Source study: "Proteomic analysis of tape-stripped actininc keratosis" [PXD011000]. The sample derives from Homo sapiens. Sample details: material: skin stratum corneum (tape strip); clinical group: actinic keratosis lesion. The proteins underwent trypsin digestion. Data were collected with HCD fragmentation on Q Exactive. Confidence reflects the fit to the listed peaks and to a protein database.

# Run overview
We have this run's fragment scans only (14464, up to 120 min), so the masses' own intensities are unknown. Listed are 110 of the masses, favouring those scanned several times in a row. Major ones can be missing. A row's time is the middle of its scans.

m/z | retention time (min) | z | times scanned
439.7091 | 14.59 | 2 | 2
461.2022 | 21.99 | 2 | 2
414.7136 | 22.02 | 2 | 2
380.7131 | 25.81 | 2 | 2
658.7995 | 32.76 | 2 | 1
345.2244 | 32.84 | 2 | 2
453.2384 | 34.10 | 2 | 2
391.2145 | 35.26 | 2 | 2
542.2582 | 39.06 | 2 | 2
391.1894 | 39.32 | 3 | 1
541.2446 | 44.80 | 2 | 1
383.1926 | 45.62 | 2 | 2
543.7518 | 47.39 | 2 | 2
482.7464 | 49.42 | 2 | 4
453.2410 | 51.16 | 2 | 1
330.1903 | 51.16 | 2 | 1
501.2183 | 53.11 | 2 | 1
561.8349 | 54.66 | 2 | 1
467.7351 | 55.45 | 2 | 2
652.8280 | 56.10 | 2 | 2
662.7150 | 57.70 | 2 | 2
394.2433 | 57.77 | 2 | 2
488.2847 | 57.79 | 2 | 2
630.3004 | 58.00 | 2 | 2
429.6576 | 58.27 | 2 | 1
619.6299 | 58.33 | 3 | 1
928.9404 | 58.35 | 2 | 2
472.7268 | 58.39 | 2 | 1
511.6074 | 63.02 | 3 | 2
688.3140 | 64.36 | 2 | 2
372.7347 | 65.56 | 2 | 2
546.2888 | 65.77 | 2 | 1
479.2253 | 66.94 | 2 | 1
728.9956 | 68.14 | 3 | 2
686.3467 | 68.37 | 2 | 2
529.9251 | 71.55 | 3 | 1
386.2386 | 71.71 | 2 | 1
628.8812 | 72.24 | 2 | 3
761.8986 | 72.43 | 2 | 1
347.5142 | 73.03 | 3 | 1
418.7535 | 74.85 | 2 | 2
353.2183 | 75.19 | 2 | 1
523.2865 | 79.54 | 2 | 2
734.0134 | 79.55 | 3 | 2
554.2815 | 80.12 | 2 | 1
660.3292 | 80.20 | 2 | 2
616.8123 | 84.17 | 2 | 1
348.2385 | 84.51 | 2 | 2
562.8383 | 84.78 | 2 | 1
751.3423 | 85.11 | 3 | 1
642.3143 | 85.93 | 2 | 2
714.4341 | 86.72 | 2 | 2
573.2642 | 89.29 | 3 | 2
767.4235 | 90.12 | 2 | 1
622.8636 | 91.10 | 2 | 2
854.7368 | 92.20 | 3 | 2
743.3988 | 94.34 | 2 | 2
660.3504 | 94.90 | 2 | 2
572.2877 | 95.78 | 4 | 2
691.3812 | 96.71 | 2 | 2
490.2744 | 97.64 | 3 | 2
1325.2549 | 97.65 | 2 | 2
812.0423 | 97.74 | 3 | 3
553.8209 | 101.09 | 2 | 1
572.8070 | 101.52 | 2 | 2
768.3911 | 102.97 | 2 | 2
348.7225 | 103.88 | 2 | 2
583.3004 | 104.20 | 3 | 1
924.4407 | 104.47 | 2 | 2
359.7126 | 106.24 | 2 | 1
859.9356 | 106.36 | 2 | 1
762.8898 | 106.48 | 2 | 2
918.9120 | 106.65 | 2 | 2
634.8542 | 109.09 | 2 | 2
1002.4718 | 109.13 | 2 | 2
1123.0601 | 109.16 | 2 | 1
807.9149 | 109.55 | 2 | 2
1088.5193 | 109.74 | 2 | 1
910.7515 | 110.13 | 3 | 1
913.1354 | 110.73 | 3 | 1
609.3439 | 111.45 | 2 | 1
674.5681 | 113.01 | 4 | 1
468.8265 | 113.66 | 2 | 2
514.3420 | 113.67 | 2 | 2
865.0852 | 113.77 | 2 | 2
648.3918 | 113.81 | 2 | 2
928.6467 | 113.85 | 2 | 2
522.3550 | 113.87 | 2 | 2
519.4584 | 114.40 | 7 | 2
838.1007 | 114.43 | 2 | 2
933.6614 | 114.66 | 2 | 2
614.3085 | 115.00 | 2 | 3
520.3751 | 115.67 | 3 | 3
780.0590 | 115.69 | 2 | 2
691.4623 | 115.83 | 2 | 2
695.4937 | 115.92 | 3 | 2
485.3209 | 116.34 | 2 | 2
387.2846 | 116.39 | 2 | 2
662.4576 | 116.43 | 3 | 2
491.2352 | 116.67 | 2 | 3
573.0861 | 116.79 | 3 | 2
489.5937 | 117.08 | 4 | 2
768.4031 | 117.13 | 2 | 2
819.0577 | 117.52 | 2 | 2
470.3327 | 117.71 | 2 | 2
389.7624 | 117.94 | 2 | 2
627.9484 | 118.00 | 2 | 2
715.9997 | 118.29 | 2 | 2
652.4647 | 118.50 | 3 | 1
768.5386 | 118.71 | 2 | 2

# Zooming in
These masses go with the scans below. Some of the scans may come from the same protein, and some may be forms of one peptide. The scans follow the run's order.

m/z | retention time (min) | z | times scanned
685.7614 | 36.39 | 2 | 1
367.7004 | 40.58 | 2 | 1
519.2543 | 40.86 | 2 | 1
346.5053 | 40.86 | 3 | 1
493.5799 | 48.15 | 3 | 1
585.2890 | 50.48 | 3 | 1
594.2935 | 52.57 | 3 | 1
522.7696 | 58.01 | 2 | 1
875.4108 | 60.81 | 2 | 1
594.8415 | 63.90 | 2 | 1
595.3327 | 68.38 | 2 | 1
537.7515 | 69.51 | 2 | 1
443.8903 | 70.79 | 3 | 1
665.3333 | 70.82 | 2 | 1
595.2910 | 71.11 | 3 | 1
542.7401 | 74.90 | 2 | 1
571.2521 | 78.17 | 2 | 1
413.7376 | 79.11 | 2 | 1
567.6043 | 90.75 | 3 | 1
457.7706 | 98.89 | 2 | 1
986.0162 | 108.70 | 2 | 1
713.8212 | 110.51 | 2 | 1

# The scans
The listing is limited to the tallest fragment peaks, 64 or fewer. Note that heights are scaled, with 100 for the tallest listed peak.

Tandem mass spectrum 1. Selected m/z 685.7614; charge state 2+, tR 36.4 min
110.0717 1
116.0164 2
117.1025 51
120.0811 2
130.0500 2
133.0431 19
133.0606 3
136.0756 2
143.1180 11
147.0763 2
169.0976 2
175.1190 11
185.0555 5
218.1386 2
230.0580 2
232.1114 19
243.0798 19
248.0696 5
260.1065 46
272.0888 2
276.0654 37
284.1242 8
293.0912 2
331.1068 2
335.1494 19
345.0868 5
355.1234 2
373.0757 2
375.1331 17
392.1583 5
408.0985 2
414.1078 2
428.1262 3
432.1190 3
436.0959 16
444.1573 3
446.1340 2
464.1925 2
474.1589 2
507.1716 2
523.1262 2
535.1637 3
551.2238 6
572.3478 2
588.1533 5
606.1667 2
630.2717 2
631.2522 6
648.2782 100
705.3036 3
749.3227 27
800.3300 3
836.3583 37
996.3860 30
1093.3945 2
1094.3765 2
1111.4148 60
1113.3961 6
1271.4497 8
Interpreted peaks: C(cam) immonium 133.04 | y1 175.12 | internal C[+57.0215]S-H2O 230.06 | a2 232.11 | internal C[+57.0215]S 248.07 | b2 260.11 | internal C[+57.0215]D 276.07 | y2 335.15 | b3 375.13 | internal C[+57.0215]DC[+57.0215] 436.10 | y3 464.19 | a4 507.17 | internal C[+57.0215]DC[+57.0215]S 523.13 | b4 535.16 | y4 551.22 | y5-H2O 630.27 | y5-NH3 631.25 | y5 648.28 | y6 749.32 | y7 836.36 | y8 996.39 | y9-H2O 1093.39 | y9 1111.41 | y10 1271.45
Peptide call: VC[+57.0215]DC[+57.0215]STPSEC[+57.0215]R 0.99
From: Desmocollin-1 (DSC1, Q08554)

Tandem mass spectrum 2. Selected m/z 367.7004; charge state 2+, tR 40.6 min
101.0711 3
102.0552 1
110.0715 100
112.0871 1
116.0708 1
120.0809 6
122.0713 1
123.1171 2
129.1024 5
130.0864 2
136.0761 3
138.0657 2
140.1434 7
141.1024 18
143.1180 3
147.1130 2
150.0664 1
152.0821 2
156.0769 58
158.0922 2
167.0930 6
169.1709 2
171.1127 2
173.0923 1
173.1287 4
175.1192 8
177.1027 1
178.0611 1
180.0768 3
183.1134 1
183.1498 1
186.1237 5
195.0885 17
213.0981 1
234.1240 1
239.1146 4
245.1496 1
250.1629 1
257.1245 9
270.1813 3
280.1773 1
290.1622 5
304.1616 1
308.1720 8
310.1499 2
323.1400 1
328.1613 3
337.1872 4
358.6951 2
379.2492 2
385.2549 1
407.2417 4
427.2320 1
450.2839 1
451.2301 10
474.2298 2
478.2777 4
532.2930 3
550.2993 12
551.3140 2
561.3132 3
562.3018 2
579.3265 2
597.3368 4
Interpreted peaks: H immonium 110.07 | y1-H2O 138.07 | internal GL-CO 143.12 | y1 156.08 | a2 167.09 | internal GL 171.11 | internal AT 173.09 | b2 195.09 | y2-H2O 239.11 | y2 257.12 | internal GLV 270.18 | a3 280.18 | b6++ 290.16 | b3 308.17 | y3-H2O 310.15 | y3 328.16 | prec-H2O++ 358.70 | b4 407.24 | y4 427.23 | a5 450.28 | b5 478.28 | b6-H2O 561.31 | b6 579.33 | y6 597.34
Peptide call: HGLVATH 0.99
From: Desmocollin-1 (DSC1, Q08554)

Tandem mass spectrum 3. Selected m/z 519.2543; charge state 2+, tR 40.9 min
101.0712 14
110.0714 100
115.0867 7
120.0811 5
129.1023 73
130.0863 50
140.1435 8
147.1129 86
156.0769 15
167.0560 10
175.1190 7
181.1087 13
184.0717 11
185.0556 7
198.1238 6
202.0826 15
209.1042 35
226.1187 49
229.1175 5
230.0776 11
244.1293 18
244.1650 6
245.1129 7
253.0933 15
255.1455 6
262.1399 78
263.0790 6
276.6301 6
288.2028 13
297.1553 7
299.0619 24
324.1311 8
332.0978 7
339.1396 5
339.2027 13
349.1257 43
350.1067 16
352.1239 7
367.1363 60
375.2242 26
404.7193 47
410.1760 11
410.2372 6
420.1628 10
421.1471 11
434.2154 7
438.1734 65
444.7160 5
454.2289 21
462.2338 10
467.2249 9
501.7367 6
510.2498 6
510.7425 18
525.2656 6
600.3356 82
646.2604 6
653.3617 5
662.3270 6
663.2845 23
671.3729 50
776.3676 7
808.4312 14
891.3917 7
Interpreted peaks: Q immonium 101.07 | H immonium 110.07 | y1-H2O 129.10 | y1-NH3 130.09 | y1 147.11 | internal HA-CO 181.11 | internal PQ-CO 198.12 | a2 202.08 | internal HA 209.10 | internal PQ 226.12 | internal ID 229.12 | b2 230.08 | y2-H2O 244.13 | y2-NH3 245.11 | internal DH 253.09 | y2 262.14 | internal APQ 297.16 | internal DHA 324.13 | a3 339.14 | internal PQI 339.20 | b3-H2O 349.13 | b3-NH3 350.11 | b3 367.14 | y3 375.22 | y7++ 404.72 | a4 410.18 | internal APQI 410.24 | b4-H2O 420.16 | b4-NH3 421.15 | internal HAPQ 434.22 | b4 438.17 | internal PQID 454.23 | y8++ 462.23 | prec-H2O++ 510.25 | prec-NH3++ 510.74 | y5 600.34 | b6-NH3 646.26 | y6-H2O 653.36 | b6 663.28 | y6 671.37 | b7 776.37 | y7 808.43 | b8 891.39
Peptide call: NDHAPQIDK 0.99
From: Desmocollin-1 (DSC1, Q08554)

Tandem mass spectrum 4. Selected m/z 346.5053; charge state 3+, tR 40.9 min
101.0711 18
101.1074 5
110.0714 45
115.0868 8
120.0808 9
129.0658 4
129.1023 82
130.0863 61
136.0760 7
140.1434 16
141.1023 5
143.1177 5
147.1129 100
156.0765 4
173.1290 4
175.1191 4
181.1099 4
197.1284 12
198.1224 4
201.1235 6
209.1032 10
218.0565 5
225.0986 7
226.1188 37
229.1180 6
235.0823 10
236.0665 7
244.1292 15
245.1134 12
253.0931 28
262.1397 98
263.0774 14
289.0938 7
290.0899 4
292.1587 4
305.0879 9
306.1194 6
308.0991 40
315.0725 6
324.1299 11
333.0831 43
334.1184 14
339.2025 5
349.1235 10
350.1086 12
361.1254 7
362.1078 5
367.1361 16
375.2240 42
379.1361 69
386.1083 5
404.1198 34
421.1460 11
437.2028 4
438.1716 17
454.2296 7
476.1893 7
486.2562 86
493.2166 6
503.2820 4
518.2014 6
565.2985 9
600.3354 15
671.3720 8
Same neutral mass as scan 3, at another charge and at about the same time. Recurring here: that scan's b3, b4, y1, y2, y3, y5 and y6.
Interpreted peaks: Q immonium 101.07 | K immonium 101.11 | H immonium 110.07 | y1-H2O 129.10 | y1-NH3 130.09 | y1 147.11 | internal HA-CO 181.11 | internal PQ-CO 198.12 | internal ID-CO 201.12 | internal HA 209.10 | internal DH-CO 225.10 | internal PQ 226.12 | internal ID 229.12 | y2-H2O 244.13 | y2-NH3 245.11 | internal DH 253.09 | y2 262.14 | y5-NH3++ 292.16 | internal DHA 324.13 | internal PQI 339.20 | b3-H2O 349.12 | b3-NH3 350.11 | b3 367.14 | y3 375.22 | b4-NH3 421.15 | b4 438.17 | internal PQID 454.23 | y4-NH3 486.26 | y4 503.28 | b5-NH3 518.20 | y5 600.34 | y6 671.37
Peptide call: NDHAPQIDK 0.99
From: Desmocollin-1 (DSC1, Q08554)

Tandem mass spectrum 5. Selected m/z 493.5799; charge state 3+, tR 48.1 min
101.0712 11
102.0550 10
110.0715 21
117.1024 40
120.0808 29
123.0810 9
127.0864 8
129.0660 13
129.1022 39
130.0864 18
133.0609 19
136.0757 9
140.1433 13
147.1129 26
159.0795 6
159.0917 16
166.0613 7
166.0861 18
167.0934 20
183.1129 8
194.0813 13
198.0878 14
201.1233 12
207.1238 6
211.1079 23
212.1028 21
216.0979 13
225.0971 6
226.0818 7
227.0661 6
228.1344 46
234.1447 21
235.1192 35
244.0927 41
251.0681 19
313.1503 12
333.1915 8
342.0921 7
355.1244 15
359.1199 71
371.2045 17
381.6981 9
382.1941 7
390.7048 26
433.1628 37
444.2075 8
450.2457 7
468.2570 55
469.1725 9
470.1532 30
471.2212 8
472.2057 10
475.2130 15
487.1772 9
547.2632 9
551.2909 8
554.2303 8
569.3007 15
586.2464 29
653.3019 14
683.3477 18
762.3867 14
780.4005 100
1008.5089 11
Interpreted peaks: Q immonium 101.07 | H immonium 110.07 | y1-H2O 129.10 | y1-NH3 130.09 | y1 147.11 | b2-NH3 211.11 | b2 228.13 | y2 234.14 | internal PNT 313.15 | internal DQD 359.12 | y3 371.20 | y7-H2O++ 381.70 | y7-NH3++ 382.19 | y7++ 390.70 | y4-H2O 450.25 | y4 468.26 | b4 471.22 | internal DQDL 472.21 | internal QDQD 487.18 | internal PNTPH 547.26 | y5-H2O 551.29 | y5 569.30 | b5 586.25 | y6 683.35 | y7-H2O 762.39 | y7 780.40 | y9 1008.51
Peptide call: VQDQDLPNTPHSK 0.99
From: Desmocollin-1 (DSC1, Q08554)

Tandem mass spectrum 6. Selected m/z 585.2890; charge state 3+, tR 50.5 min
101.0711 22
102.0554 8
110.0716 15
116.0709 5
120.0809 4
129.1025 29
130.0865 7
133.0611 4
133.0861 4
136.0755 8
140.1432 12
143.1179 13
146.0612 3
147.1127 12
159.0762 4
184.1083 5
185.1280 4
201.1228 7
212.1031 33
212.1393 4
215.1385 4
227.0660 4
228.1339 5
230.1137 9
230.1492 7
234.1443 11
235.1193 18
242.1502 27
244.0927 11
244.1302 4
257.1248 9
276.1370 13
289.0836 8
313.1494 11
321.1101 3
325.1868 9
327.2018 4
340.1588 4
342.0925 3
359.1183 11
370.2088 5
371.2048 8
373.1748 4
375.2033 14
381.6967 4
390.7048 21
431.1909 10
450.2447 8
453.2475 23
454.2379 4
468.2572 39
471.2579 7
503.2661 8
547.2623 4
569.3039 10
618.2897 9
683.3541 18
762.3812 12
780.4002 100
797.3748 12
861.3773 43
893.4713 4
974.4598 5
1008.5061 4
Relative to scan 5, this peptide measures about 275.13 Da heavier. Shared peaks include scan 5's y2, y3, y4, y5, y6, y7, y7++ and y9. Moved by the same mass: that scan's b2 to 503.27 (b4 here), b5 to 861.38 (b7 here).
Interpreted peaks: Q immonium 101.07 | H immonium 110.07 | y1-H2O 129.10 | y1-NH3 130.09 | y1 147.11 | internal PN-CO 184.11 | internal PN 212.10 | b2-CH4SO 212.14 | internal VQ 228.13 | y2 234.14 | internal PH 235.12 | internal QD 244.09 | b2 276.14 | internal PNT 313.15 | internal LPN 325.19 | internal DQD 359.12 | y3 371.20 | b3 375.20 | y7-H2O++ 381.70 | y7++ 390.70 | b7++ 431.19 | y4-H2O 450.24 | y4 468.26 | internal KVQD 471.26 | b4 503.27 | internal PNTPH 547.26 | y5 569.30 | b5 618.29 | y6 683.35 | y7-H2O 762.38 | y7 780.40 | b7-CH4SO 797.37 | b7 861.38 | y8 893.47 | b8 974.46 | y9 1008.51
Peptide call: M[+15.9949]KVQDQDLPNTPHSK 0.99
From: Desmocollin-1 (DSC1, Q08554)

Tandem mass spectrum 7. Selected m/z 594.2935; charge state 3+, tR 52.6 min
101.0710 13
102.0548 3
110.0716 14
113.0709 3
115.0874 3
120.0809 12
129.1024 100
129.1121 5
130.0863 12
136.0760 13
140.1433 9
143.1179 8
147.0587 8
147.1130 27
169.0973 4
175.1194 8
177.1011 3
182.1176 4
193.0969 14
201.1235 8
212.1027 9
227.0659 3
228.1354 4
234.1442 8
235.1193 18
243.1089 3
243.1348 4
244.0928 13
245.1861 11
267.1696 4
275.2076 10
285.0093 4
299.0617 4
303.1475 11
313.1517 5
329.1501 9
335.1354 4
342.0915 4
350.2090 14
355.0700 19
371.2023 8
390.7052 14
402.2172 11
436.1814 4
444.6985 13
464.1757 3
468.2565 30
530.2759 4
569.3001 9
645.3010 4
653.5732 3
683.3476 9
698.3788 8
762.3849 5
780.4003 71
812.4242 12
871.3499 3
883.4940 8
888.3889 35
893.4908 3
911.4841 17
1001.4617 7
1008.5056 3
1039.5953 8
Relative to scan 6, the neutral mass is about 27.01 Da heavier. The peaks in common include scan 6's y3, y4, y5, y6, y7, y7++, y8 and y9. Shifted by that mass: scan 6's b2 to 303.15, b3 to 402.22, b4 to 530.28, b5 to 645.30, b7 to 888.39.
Interpreted peaks: Q immonium 101.07 | H immonium 110.07 | y1-H2O 129.10 | y1-NH3 130.09 | a1 147.06 | y1 147.11 | y3-H2O++ 177.10 | b3-NH3++ 193.10 | internal PN 212.10 | internal VQ 228.14 | y2 234.14 | internal PH 235.12 | internal QD 244.09 | b2 303.15 | internal PNT 313.15 | y3 371.20 | y7++ 390.71 | b3 402.22 | b7-NH3++ 436.18 | b7++ 444.70 | y4 468.26 | b4 530.28 | y5 569.30 | b5 645.30 | y6 683.35 | y7-H2O 762.38 | y7 780.40 | b7-NH3 871.35 | b7 888.39 | y8 893.49 | b8 1001.46 | y9 1008.51
Peptide call: [+43.0058]-MKVQDQDLPNTPHSK 0.90
From: Desmocollin-1 (DSC1, Q08554)

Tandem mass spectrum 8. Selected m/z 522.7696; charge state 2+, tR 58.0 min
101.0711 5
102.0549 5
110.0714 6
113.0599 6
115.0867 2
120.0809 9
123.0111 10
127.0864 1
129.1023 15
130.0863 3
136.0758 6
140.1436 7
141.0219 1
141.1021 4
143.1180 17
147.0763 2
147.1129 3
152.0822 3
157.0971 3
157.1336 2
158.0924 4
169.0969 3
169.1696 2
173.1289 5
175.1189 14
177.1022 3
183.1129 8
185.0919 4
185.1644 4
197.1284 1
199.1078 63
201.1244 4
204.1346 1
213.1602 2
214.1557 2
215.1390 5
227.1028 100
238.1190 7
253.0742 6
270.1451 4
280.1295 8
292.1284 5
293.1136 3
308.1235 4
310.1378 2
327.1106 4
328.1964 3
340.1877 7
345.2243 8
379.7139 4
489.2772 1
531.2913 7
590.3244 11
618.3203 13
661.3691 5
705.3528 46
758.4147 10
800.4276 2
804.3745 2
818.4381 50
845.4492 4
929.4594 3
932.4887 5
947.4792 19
Interpreted peaks: E immonium 102.05 | y1-NH3 158.09 | internal IS-CO 173.13 | y1 175.12 | internal IS-H2O 183.11 | a2 199.11 | internal IS 201.12 | b2 227.10 | y3-NH3 328.20 | b3 340.19 | y3 345.22 | y5 531.29 | y6 618.32 | y7 705.35 | y8-H2O 800.43 | y8 818.44 | y9 947.48
Peptide call: PEISSGEGLR 0.99
From: Desmocollin-1 (DSC1, Q08554)

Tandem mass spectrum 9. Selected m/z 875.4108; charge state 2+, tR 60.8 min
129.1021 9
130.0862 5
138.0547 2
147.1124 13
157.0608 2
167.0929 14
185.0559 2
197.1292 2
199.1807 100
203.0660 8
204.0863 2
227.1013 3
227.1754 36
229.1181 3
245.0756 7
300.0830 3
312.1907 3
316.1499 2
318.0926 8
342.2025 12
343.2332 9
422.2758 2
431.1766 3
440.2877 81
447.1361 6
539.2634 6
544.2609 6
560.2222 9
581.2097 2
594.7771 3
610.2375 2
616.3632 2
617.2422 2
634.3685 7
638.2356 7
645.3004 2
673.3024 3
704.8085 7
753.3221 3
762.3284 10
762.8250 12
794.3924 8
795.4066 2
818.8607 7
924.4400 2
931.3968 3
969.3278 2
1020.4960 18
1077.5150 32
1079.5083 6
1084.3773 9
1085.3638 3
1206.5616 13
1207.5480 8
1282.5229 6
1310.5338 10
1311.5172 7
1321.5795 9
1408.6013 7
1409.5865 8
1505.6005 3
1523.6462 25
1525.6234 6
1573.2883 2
Interpreted peaks: y1-H2O 129.10 | y1-NH3 130.09 | y1 147.11 | internal DS-H2O 185.06 | internal PV 197.13 | a2 199.18 | internal DS 203.07 | internal PE 227.10 | b2 227.18 | internal ID 229.12 | internal DE 245.08 | internal DSD-H2O 300.08 | internal IDS 316.15 | internal DSD 318.09 | b3 342.20 | y3 343.23 | y4-H2O 422.28 | internal IDSD 431.18 | y4 440.29 | internal DSDE 447.14 | y9++ 539.26 | b5 544.26 | internal PEC[+57.0215]H[+57.0215] 581.21 | y10-H2O++ 594.78 | y5 634.37 | b6 673.30 | y12++ 704.81 | y13-H2O++ 753.32 | y13++ 762.33 | y13++ iso1 762.83 | y6 794.39 | y14++ 818.86 | y8 1020.50 | y9 1077.52 | y10 1206.56 | b11 1310.53 | y11 1321.58 | y12 1408.60 | y13 1523.65
Peptide call: IIDSDEGPEC[+57.0215]H[+57.0215]PPVK 0.90
From: Desmocollin-1 (DSC1, Q08554)

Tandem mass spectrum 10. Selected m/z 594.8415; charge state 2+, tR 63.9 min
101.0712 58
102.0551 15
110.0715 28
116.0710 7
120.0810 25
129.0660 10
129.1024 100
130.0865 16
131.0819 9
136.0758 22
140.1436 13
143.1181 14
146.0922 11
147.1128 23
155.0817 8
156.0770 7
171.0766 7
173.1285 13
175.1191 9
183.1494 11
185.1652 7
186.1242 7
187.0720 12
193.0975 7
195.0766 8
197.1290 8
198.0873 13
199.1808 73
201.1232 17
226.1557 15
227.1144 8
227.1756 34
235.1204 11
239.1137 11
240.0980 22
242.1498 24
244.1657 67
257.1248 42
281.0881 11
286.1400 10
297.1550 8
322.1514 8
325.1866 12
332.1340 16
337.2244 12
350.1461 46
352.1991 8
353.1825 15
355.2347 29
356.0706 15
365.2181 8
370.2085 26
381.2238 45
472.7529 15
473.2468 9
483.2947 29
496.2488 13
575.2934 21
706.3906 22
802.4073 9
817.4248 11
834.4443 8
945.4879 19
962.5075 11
Interpreted peaks: Q immonium 101.07 | H immonium 110.07 | y1-H2O 129.10 | y1-NH3 130.09 | y1 147.11 | a2 199.18 | y2-H2O 226.16 | b2 227.18 | internal HP 235.12 | internal LQ 242.15 | y2 244.17 | internal QQ 257.12 | y5++ 297.16 | b3-H2O 337.22 | internal PDH 350.15 | b3 355.23 | internal LQQ 370.21 | y3 381.22 | y8-H2O++ 472.75 | y8-NH3++ 473.25 | b4 483.29 | y4 496.25 | y5-H2O 575.29 | y6 706.39 | y7-NH3 817.42 | y7 834.44 | y8-NH3 945.49 | y8 962.51
Peptide call: ILQQIPDHPK 0.99
From: Desmocollin-1 (DSC1, Q08554)

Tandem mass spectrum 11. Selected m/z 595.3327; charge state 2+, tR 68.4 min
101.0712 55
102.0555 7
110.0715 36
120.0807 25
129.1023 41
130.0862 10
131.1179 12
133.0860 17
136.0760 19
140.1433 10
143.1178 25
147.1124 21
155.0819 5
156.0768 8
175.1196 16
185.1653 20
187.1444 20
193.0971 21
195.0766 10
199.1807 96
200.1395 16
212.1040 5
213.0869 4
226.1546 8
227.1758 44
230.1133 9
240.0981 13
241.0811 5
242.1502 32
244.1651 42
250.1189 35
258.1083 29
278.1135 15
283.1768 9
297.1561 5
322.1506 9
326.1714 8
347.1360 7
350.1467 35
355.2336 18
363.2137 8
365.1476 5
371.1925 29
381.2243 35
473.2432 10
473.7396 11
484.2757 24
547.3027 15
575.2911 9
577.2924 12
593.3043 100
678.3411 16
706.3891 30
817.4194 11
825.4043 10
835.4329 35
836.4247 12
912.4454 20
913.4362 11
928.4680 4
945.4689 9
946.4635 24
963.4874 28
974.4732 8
Relative to scan 10, this peptide measures about 0.98 Da heavier. Recurring here: scan 10's b2, b3, y1, y2, y3, y5++ and y6. Moved by the same mass: that scan's b4 to 484.28, y7 to 835.43, y8 to 963.49.
Interpreted peaks: Q immonium 101.07 | H immonium 110.07 | y1-H2O 129.10 | y1-NH3 130.09 | y1 147.11 | a2 199.18 | internal PD 213.09 | y2-H2O 226.15 | b2 227.18 | internal QQ[+0.9840]-CO 230.11 | internal LQ 242.15 | y2 244.17 | internal QQ[+0.9840] 258.11 | y5++ 297.16 | internal IPD 326.17 | internal PDH 350.15 | b3 355.23 | y3-H2O 363.21 | internal LQQ[+0.9840] 371.19 | y3 381.22 | y8-H2O++ 473.24 | y8-NH3++ 473.74 | b4 484.28 | y5-H2O 575.29 | y5 593.30 | y6 706.39 | y7-H2O 817.42 | y7 835.43 | y8-H2O 945.47 | y8-NH3 946.46 | y8 963.49
Peptide call: ILQQ[+0.9840]IPDHPK 0.99
From: Desmocollin-1 (DSC1, Q08554)

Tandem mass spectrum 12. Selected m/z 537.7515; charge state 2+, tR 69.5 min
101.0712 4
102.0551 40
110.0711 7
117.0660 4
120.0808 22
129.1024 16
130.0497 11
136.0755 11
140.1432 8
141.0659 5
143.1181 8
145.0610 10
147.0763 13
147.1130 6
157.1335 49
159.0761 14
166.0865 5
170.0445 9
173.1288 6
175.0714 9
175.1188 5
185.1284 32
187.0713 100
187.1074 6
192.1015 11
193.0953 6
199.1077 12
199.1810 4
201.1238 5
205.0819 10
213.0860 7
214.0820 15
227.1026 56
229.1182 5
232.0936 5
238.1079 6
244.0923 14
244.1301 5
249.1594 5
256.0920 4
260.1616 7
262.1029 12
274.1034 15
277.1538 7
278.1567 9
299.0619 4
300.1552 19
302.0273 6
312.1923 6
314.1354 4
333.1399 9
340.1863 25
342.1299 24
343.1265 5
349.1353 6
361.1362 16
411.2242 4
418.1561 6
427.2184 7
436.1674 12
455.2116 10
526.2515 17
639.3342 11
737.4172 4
Interpreted peaks: E immonium 102.06 | a2 157.13 | b2 185.13 | y2-H2O 187.07 | y2 205.08 | internal SSG-H2O 214.08 | internal SSG 232.09 | y3-H2O 244.09 | internal SGE-H2O 256.09 | y3 262.10 | internal SGE 274.10 | b3 300.16 | internal PEI 340.19 | internal DPE 342.13 | y4 349.14 | internal SSGE 361.14 | y5-H2O 418.16 | internal PEIS 427.22 | y5 436.17 | internal LDPE 455.21 | b5 526.25 | b6 639.33
Peptide call: ALDPEISSGEG 0.99
From: Desmocollin-1 (DSC1, Q08554)

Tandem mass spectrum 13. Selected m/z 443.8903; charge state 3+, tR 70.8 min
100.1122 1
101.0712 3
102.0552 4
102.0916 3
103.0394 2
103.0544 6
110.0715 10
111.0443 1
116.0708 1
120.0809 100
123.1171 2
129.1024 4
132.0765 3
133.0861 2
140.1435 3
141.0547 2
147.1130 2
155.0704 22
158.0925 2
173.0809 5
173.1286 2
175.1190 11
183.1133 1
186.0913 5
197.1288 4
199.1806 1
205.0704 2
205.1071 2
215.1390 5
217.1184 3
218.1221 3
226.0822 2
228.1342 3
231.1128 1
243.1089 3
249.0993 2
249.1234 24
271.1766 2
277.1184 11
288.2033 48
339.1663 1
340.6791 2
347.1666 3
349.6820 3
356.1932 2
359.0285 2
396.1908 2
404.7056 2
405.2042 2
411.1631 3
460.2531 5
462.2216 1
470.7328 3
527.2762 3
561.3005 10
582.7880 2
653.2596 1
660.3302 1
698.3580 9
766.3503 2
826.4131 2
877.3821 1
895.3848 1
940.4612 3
Interpreted peaks: Q immonium 101.07 | E immonium 102.06 | H immonium 110.07 | F immonium 120.08 | y1-NH3 158.09 | y1 175.12 | internal IN 228.13 | internal NQ 243.11 | a2 249.12 | y2-NH3 271.18 | b2 277.12 | y2 288.20 | y6-H2O++ 340.68 | y6++ 349.68 | internal INQ 356.19 | y7-H2O++ 404.71 | internal HTGD 411.16 | y4 460.25 | y8-NH3++ 462.22 | y8++ 470.73 | y9++ 527.28 | y5 561.30 | y10-H2O++ 582.79 | y6 698.36 | y7 826.41 | y8 940.46
Peptide call: FEINQHTGDLR 0.99
From: Desmocollin-1 (DSC1, Q08554)

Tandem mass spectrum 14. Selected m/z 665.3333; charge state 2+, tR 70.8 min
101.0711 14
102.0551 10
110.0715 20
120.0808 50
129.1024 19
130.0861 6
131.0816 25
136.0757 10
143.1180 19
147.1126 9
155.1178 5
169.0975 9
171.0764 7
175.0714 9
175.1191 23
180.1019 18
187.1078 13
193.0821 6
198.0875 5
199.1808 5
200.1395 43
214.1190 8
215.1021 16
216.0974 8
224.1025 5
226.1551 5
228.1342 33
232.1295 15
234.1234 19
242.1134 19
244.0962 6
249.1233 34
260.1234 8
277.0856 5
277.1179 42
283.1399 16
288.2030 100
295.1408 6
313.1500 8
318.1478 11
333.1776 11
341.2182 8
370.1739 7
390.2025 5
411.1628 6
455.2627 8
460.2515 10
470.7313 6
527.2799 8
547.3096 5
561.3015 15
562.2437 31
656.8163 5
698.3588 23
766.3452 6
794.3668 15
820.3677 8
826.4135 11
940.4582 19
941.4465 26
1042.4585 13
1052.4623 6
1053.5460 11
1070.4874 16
Same neutral mass as scan 13, in a different charge state and at about the same time. The peaks in common include that scan's y2, y4, y5, y6, y7, y8, y8++ and y9++.
Interpreted peaks: Q immonium 101.07 | E immonium 102.06 | H immonium 110.07 | F immonium 120.08 | y1 175.12 | internal IN-CO 200.14 | internal IN 228.13 | a2 249.12 | b2 277.12 | y2 288.20 | b3 390.20 | internal HTGD 411.16 | y4 460.25 | y8++ 470.73 | y9++ 527.28 | y5 561.30 | prec-NH3++ 656.82 | y6 698.36 | y7 826.41 | y8 940.46 | b9 1042.46 | y9 1053.55
Peptide call: FEINQHTGDLR 0.99
From: Desmocollin-1 (DSC1, Q08554)

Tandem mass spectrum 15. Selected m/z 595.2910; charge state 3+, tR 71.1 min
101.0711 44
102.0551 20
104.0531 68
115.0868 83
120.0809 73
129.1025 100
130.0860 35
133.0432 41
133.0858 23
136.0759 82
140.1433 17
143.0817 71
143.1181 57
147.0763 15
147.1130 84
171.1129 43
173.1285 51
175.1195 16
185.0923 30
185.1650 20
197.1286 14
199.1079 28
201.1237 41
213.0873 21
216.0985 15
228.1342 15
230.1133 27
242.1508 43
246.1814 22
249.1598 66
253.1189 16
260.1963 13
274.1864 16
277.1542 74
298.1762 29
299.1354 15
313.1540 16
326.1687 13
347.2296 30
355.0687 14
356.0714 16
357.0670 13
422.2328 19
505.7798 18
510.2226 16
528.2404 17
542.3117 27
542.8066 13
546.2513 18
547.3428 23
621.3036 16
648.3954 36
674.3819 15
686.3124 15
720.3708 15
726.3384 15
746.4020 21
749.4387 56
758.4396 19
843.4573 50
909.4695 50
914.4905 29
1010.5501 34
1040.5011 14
Interpreted peaks: Q immonium 101.07 | M immonium 104.05 | a2 115.09 | y1-H2O 129.10 | y1-NH3 130.09 | C(cam) immonium 133.04 | b2 143.08 | y1 147.11 | b3 230.11 | y2 246.18 | b4-H2O 299.14 | y3 347.23 | b6-H2O 528.24 | b6 546.25 | y5 547.34 | y6 648.40 | b8-H2O 726.34 | y7 749.44 | y8 909.47 | y9 1040.50
Peptide call: AASSQTPTMC[+57.0215]TTTVTVK 0.99
From: Desmocollin-1 (DSC1, Q08554)

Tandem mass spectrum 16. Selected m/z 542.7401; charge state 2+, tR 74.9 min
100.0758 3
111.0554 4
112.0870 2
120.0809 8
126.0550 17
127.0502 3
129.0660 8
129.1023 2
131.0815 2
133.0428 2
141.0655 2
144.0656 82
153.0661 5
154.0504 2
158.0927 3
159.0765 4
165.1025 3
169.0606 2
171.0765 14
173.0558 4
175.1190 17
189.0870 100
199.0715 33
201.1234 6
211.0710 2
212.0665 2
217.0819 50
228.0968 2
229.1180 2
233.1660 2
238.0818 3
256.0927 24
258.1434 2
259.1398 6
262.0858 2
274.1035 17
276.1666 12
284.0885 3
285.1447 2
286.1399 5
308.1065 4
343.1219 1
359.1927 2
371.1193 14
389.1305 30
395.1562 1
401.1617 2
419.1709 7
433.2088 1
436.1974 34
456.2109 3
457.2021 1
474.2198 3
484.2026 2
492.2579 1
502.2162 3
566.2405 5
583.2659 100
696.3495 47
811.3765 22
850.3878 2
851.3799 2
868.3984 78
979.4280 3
Interpreted peaks: R-NH3 immonium 112.09 | F immonium 120.08 | internal TG-CO 131.08 | C(cam) immonium 133.04 | internal TG-H2O 141.07 | y1-NH3 158.09 | internal TG 159.08 | internal GD 173.06 | y1 175.12 | a2 189.09 | b2-H2O 199.07 | internal DI-CO 201.12 | b2 217.08 | internal DI 229.12 | b3-H2O 256.09 | y2-NH3 259.14 | internal C[+57.0215]T 262.09 | b3 274.10 | y2 276.17 | internal GDI 286.14 | internal FC[+57.0215] 308.11 | b4-H2O 371.12 | b4 389.13 | y3-NH3 419.17 | internal GDIF 433.21 | y3 436.20 | a5 474.22 | b5-H2O 484.20 | b5 502.22 | y4-NH3 566.24 | y4 583.27 | y5 696.35 | y6 811.38 | y7-H2O 850.39 | y7-NH3 851.38 | y7 868.40
Peptide call: DTGDIFC[+57.0215]TR 0.99
From: Desmocollin-1 (DSC1, Q08554)

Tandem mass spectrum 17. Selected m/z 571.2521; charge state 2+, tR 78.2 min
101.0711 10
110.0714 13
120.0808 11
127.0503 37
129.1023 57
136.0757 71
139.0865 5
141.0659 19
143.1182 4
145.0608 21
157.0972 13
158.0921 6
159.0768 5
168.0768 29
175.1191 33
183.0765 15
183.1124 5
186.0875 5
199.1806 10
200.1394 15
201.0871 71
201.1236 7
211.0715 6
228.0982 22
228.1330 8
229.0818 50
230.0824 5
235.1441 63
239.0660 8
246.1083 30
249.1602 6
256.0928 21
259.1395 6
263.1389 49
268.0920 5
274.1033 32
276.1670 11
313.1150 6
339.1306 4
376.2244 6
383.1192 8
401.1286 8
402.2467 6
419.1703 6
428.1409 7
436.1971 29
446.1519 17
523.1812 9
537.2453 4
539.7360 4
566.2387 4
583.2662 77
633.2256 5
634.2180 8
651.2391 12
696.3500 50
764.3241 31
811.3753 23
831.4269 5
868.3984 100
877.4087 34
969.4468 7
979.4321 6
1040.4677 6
Relative to scan 16, this peptide measures about 57.02 Da heavier. The peaks in common include that scan's y1, y2, y3, y4, y5, y6 and y7. Shifted by that mass: scan 16's b2 to 274.10, b4 to 446.15.
Interpreted peaks: F immonium 120.08 | a1 145.06 | y1-NH3 158.09 | y1 175.12 | a2 246.11 | b2-H2O 256.09 | y2-NH3 259.14 | b2 274.10 | y2 276.17 | b3-H2O 313.12 | y3-NH3 419.17 | b4-H2O 428.14 | y3 436.20 | b4 446.15 | y4-NH3 566.24 | y4 583.27 | y5 696.35 | y6 811.38 | y7 868.40 | y8 969.45
Peptide call: [+57.0215]-DTGDIFC[+57.0215]TR 0.80 or D[+57.0215]TGDIFC[+57.0215]TR 0.10
The peaks do not settle the modification site.
From: Desmocollin-1 (DSC1, Q08554)

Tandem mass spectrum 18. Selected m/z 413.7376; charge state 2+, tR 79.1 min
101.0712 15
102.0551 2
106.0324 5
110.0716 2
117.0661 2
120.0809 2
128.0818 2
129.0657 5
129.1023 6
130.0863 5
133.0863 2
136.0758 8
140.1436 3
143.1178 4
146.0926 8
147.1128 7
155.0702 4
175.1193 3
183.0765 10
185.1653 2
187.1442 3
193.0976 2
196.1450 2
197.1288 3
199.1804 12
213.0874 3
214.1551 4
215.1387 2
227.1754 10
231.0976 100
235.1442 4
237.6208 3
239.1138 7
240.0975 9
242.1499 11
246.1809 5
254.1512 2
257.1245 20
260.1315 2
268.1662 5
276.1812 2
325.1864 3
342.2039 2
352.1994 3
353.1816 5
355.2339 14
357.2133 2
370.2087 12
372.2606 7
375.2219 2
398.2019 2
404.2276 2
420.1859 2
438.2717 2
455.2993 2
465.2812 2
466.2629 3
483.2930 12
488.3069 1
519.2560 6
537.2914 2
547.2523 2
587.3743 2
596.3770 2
Against scan 10, the neutral mass is about 362.21 Da lighter. Recurring here: that scan's b2, b3 and b4.
Interpreted peaks: Q immonium 101.07 | a2 199.18 | y2-H2O 213.09 | b2 227.18 | y2 231.10 | b3 355.23 | internal LQQ 370.21 | a4 455.30 | b4-H2O 465.28 | b4-NH3 466.26 | b4 483.29 | b5 596.38
Peptide call: ILQQIPD 0.80
From: Desmocollin-1 (DSC1, Q08554) (or a close relative), if the peptide is right

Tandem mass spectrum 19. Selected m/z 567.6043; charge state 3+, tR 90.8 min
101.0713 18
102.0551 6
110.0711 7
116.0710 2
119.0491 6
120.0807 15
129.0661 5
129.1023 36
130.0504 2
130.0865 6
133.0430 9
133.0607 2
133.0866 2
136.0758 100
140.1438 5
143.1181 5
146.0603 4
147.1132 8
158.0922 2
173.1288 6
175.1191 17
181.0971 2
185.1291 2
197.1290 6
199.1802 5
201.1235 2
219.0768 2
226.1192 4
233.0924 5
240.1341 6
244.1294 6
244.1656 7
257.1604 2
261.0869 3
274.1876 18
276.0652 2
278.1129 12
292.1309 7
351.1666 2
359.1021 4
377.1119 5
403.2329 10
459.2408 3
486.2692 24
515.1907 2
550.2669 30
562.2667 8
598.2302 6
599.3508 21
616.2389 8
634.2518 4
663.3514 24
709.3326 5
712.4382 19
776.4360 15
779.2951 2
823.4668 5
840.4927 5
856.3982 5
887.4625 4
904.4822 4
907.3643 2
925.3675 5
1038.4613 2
Interpreted peaks: Q immonium 101.07 | a1 102.06 | C(cam) immonium 133.04 | Y immonium 136.08 | y1-NH3 158.09 | y1 175.12 | b2-H2O 240.13 | y2-NH3 257.16 | y2 274.19 | internal C[+57.0215]D 276.07 | internal YQ 292.13 | internal C[+57.0215]DT-H2O 359.10 | internal C[+57.0215]DT 377.11 | y3 403.23 | y4-CH4SO 486.27 | b4-H2O 515.19 | y4 550.27 | y5-CH4SO 599.35 | b5-H2O 616.24 | b5 634.25 | y5 663.35 | y6-CH4SO 712.44 | y6 776.44 | b6-H2O 779.30 | y7-CH4SO 840.49 | y7-NH3 887.46 | b7-H2O 907.36 | b7 925.37 | b8 1038.46
Peptide call: EKC[+57.0215]DTYQLIM[+15.9949]EVR 0.99
From: Desmocollin-1 (DSC1, Q08554)

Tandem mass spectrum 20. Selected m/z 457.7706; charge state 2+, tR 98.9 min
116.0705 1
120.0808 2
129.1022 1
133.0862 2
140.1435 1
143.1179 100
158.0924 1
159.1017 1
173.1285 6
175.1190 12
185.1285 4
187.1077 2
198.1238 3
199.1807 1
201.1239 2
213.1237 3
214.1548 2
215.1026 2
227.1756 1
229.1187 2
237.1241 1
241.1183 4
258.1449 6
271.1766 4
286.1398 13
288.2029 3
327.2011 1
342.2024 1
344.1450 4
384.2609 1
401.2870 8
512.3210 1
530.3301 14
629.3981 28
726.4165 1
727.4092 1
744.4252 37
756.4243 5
Interpreted peaks: a1 143.12 | y1-NH3 158.09 | y1 175.12 | internal DV-CO 187.11 | internal IL-CO 199.18 | internal VE-CO 201.12 | internal DV 215.10 | internal IL 227.18 | internal VE 229.12 | a2 258.14 | y2-NH3 271.18 | b2 286.14 | y2 288.20 | internal VEI 342.20 | internal DVE 344.15 | y3-NH3 384.26 | y3 401.29 | y4-H2O 512.32 | y4 530.33 | y5 629.40 | y6-H2O 726.42 | y6 744.43
Peptide call: [+57.0215]-IDVEILR 0.85
From: Desmocollin-1 (DSC1, Q08554)

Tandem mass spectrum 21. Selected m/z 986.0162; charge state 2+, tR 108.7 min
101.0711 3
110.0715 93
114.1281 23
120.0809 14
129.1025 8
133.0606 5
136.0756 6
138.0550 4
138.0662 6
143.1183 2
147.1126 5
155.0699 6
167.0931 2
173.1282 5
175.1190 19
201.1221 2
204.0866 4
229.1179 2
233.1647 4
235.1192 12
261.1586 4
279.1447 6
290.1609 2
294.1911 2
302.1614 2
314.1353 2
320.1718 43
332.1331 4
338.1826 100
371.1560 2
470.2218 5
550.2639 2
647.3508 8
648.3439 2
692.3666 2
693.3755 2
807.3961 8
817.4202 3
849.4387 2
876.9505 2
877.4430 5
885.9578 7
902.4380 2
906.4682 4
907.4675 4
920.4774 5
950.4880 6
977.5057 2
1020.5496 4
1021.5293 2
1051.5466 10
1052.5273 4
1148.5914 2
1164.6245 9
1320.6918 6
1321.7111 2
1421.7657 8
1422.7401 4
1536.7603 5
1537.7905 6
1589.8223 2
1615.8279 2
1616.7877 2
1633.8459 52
Interpreted peaks: H immonium 110.07 | F immonium 120.08 | a2 173.13 | y1 175.12 | b2 201.12 | internal LD 229.12 | internal FL-CO 233.16 | internal HP 235.12 | internal FL 261.16 | internal PDT 314.14 | b3-H2O 320.17 | b3 338.18 | internal PDTG 371.16 | internal PDTGV 470.22 | b5 550.26 | y5 647.35 | b8 807.40 | y15++ 817.42 | y7 849.44 | y16-H2O++ 876.95 | y16-NH3++ 877.44 | y16++ 885.96 | b9 920.48 | y8 950.49 | prec-NH3++ 977.51 | b10 1021.53 | y9 1051.55 | y10 1164.62 | y12 1320.69 | y13 1421.77 | y14 1536.76 | y15-H2O 1615.83 | y15-NH3 1616.79 | y15 1633.85
Peptide call: SIHPDTGVITTTTPFLDR 0.99
From: Desmocollin-1 (DSC1, Q08554)

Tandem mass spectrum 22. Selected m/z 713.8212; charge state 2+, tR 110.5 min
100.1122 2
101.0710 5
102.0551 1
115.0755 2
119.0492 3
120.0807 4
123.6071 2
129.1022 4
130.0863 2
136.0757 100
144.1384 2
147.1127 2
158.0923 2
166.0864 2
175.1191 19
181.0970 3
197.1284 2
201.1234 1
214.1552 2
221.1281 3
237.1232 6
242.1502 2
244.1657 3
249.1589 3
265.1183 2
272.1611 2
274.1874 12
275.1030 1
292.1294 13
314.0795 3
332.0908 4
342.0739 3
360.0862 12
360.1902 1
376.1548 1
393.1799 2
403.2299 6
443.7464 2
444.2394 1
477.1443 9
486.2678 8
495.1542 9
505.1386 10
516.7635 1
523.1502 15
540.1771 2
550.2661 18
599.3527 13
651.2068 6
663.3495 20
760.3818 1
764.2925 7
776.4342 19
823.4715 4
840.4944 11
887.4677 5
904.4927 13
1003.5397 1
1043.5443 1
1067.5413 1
Relative to scan 19, this peptide measures about 274.16 Da lighter. Recurring here: that scan's y1, y2, y3, y4, y5 and y6. Shifted by that mass: that scan's b5 to 360.09 (b3 here), b7 to 651.21 (b5 here), b8 to 764.29 (b6 here).
Interpreted peaks: Q immonium 101.07 | E immonium 102.06 | Y immonium 136.08 | y1-NH3 158.09 | y1 175.12 | internal QL-CO 214.16 | internal TY-CO 237.12 | internal QL 242.15 | internal TY 265.12 | y2 274.19 | internal YQ 292.13 | a3 332.09 | b3-H2O 342.07 | b3 360.09 | internal M[+15.9949]EV 376.15 | internal TYQ 393.18 | y3 403.23 | y7-H2O++ 443.75 | y7-NH3++ 444.24 | y4-CH4SO 486.27 | a4 495.15 | b4-H2O 505.14 | b4 523.15 | y4 550.27 | y5-CH4SO 599.35 | b5 651.21 | y5 663.35 | b6 764.29 | y6 776.43 | y7-CH4SO 840.49 | y7-NH3 887.47 | y7 904.49
Peptide call: C[+39.9949]DTYQLIM[+15.9949]EVR 0.70
From: Desmocollin-1 (DSC1, Q08554), if the peptide is right

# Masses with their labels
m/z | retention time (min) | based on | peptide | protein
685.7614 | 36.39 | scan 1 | VC[+57.0215]DC[+57.0215]STPSEC[+57.0215]R | DSC1
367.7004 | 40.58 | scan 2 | HGLVATH | DSC1
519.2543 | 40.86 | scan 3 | NDHAPQIDK | DSC1
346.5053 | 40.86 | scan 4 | NDHAPQIDK | DSC1
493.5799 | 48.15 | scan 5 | VQDQDLPNTPHSK | DSC1
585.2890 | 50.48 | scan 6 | M[+15.9949]KVQDQDLPNTPHSK | DSC1
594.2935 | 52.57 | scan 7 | [+43.0058]-MKVQDQDLPNTPHSK | DSC1
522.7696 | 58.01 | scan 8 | PEISSGEGLR | DSC1
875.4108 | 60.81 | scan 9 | IIDSDEGPEC[+57.0215]H[+57.0215]PPVK | DSC1
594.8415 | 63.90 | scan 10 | ILQQIPDHPK | DSC1
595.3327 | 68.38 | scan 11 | ILQQ[+0.9840]IPDHPK | DSC1
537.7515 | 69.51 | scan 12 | ALDPEISSGEG | DSC1
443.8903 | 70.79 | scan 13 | FEINQHTGDLR | DSC1
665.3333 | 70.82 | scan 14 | FEINQHTGDLR | DSC1
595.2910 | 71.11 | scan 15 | AASSQTPTMC[+57.0215]TTTVTVK | DSC1
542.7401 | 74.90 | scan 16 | DTGDIFC[+57.0215]TR | DSC1
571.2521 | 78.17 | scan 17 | [+57.0215]-DTGDIFC[+57.0215]TR (site uncertain) | DSC1
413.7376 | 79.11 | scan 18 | ILQQIPD (uncertain) | DSC1 (or a close relative), if the peptide is right
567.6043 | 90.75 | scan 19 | EKC[+57.0215]DTYQLIM[+15.9949]EVR | DSC1
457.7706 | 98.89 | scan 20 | [+57.0215]-IDVEILR | DSC1
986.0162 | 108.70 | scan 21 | SIHPDTGVITTTTPFLDR | DSC1
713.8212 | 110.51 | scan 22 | C[+39.9949]DTYQLIM[+15.9949]EVR (uncertain) | DSC1, if the peptide is right

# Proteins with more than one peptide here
- Scans 1, 2, 3, 4, 5, 6, 7, 8, 9, 10, 11, 12, 13, 14, 15, 16, 17, 19, 20 and 21: 15 peptides of Desmocollin-1 (DSC1, Q08554). These scans cover residues 190-198, 283-292, 295-325, 368-389, 445-476, 495-507, 518-528, 571-579, 652-658 and 664-674 of its 894 residues. Scans 18 and 22 may belong here too.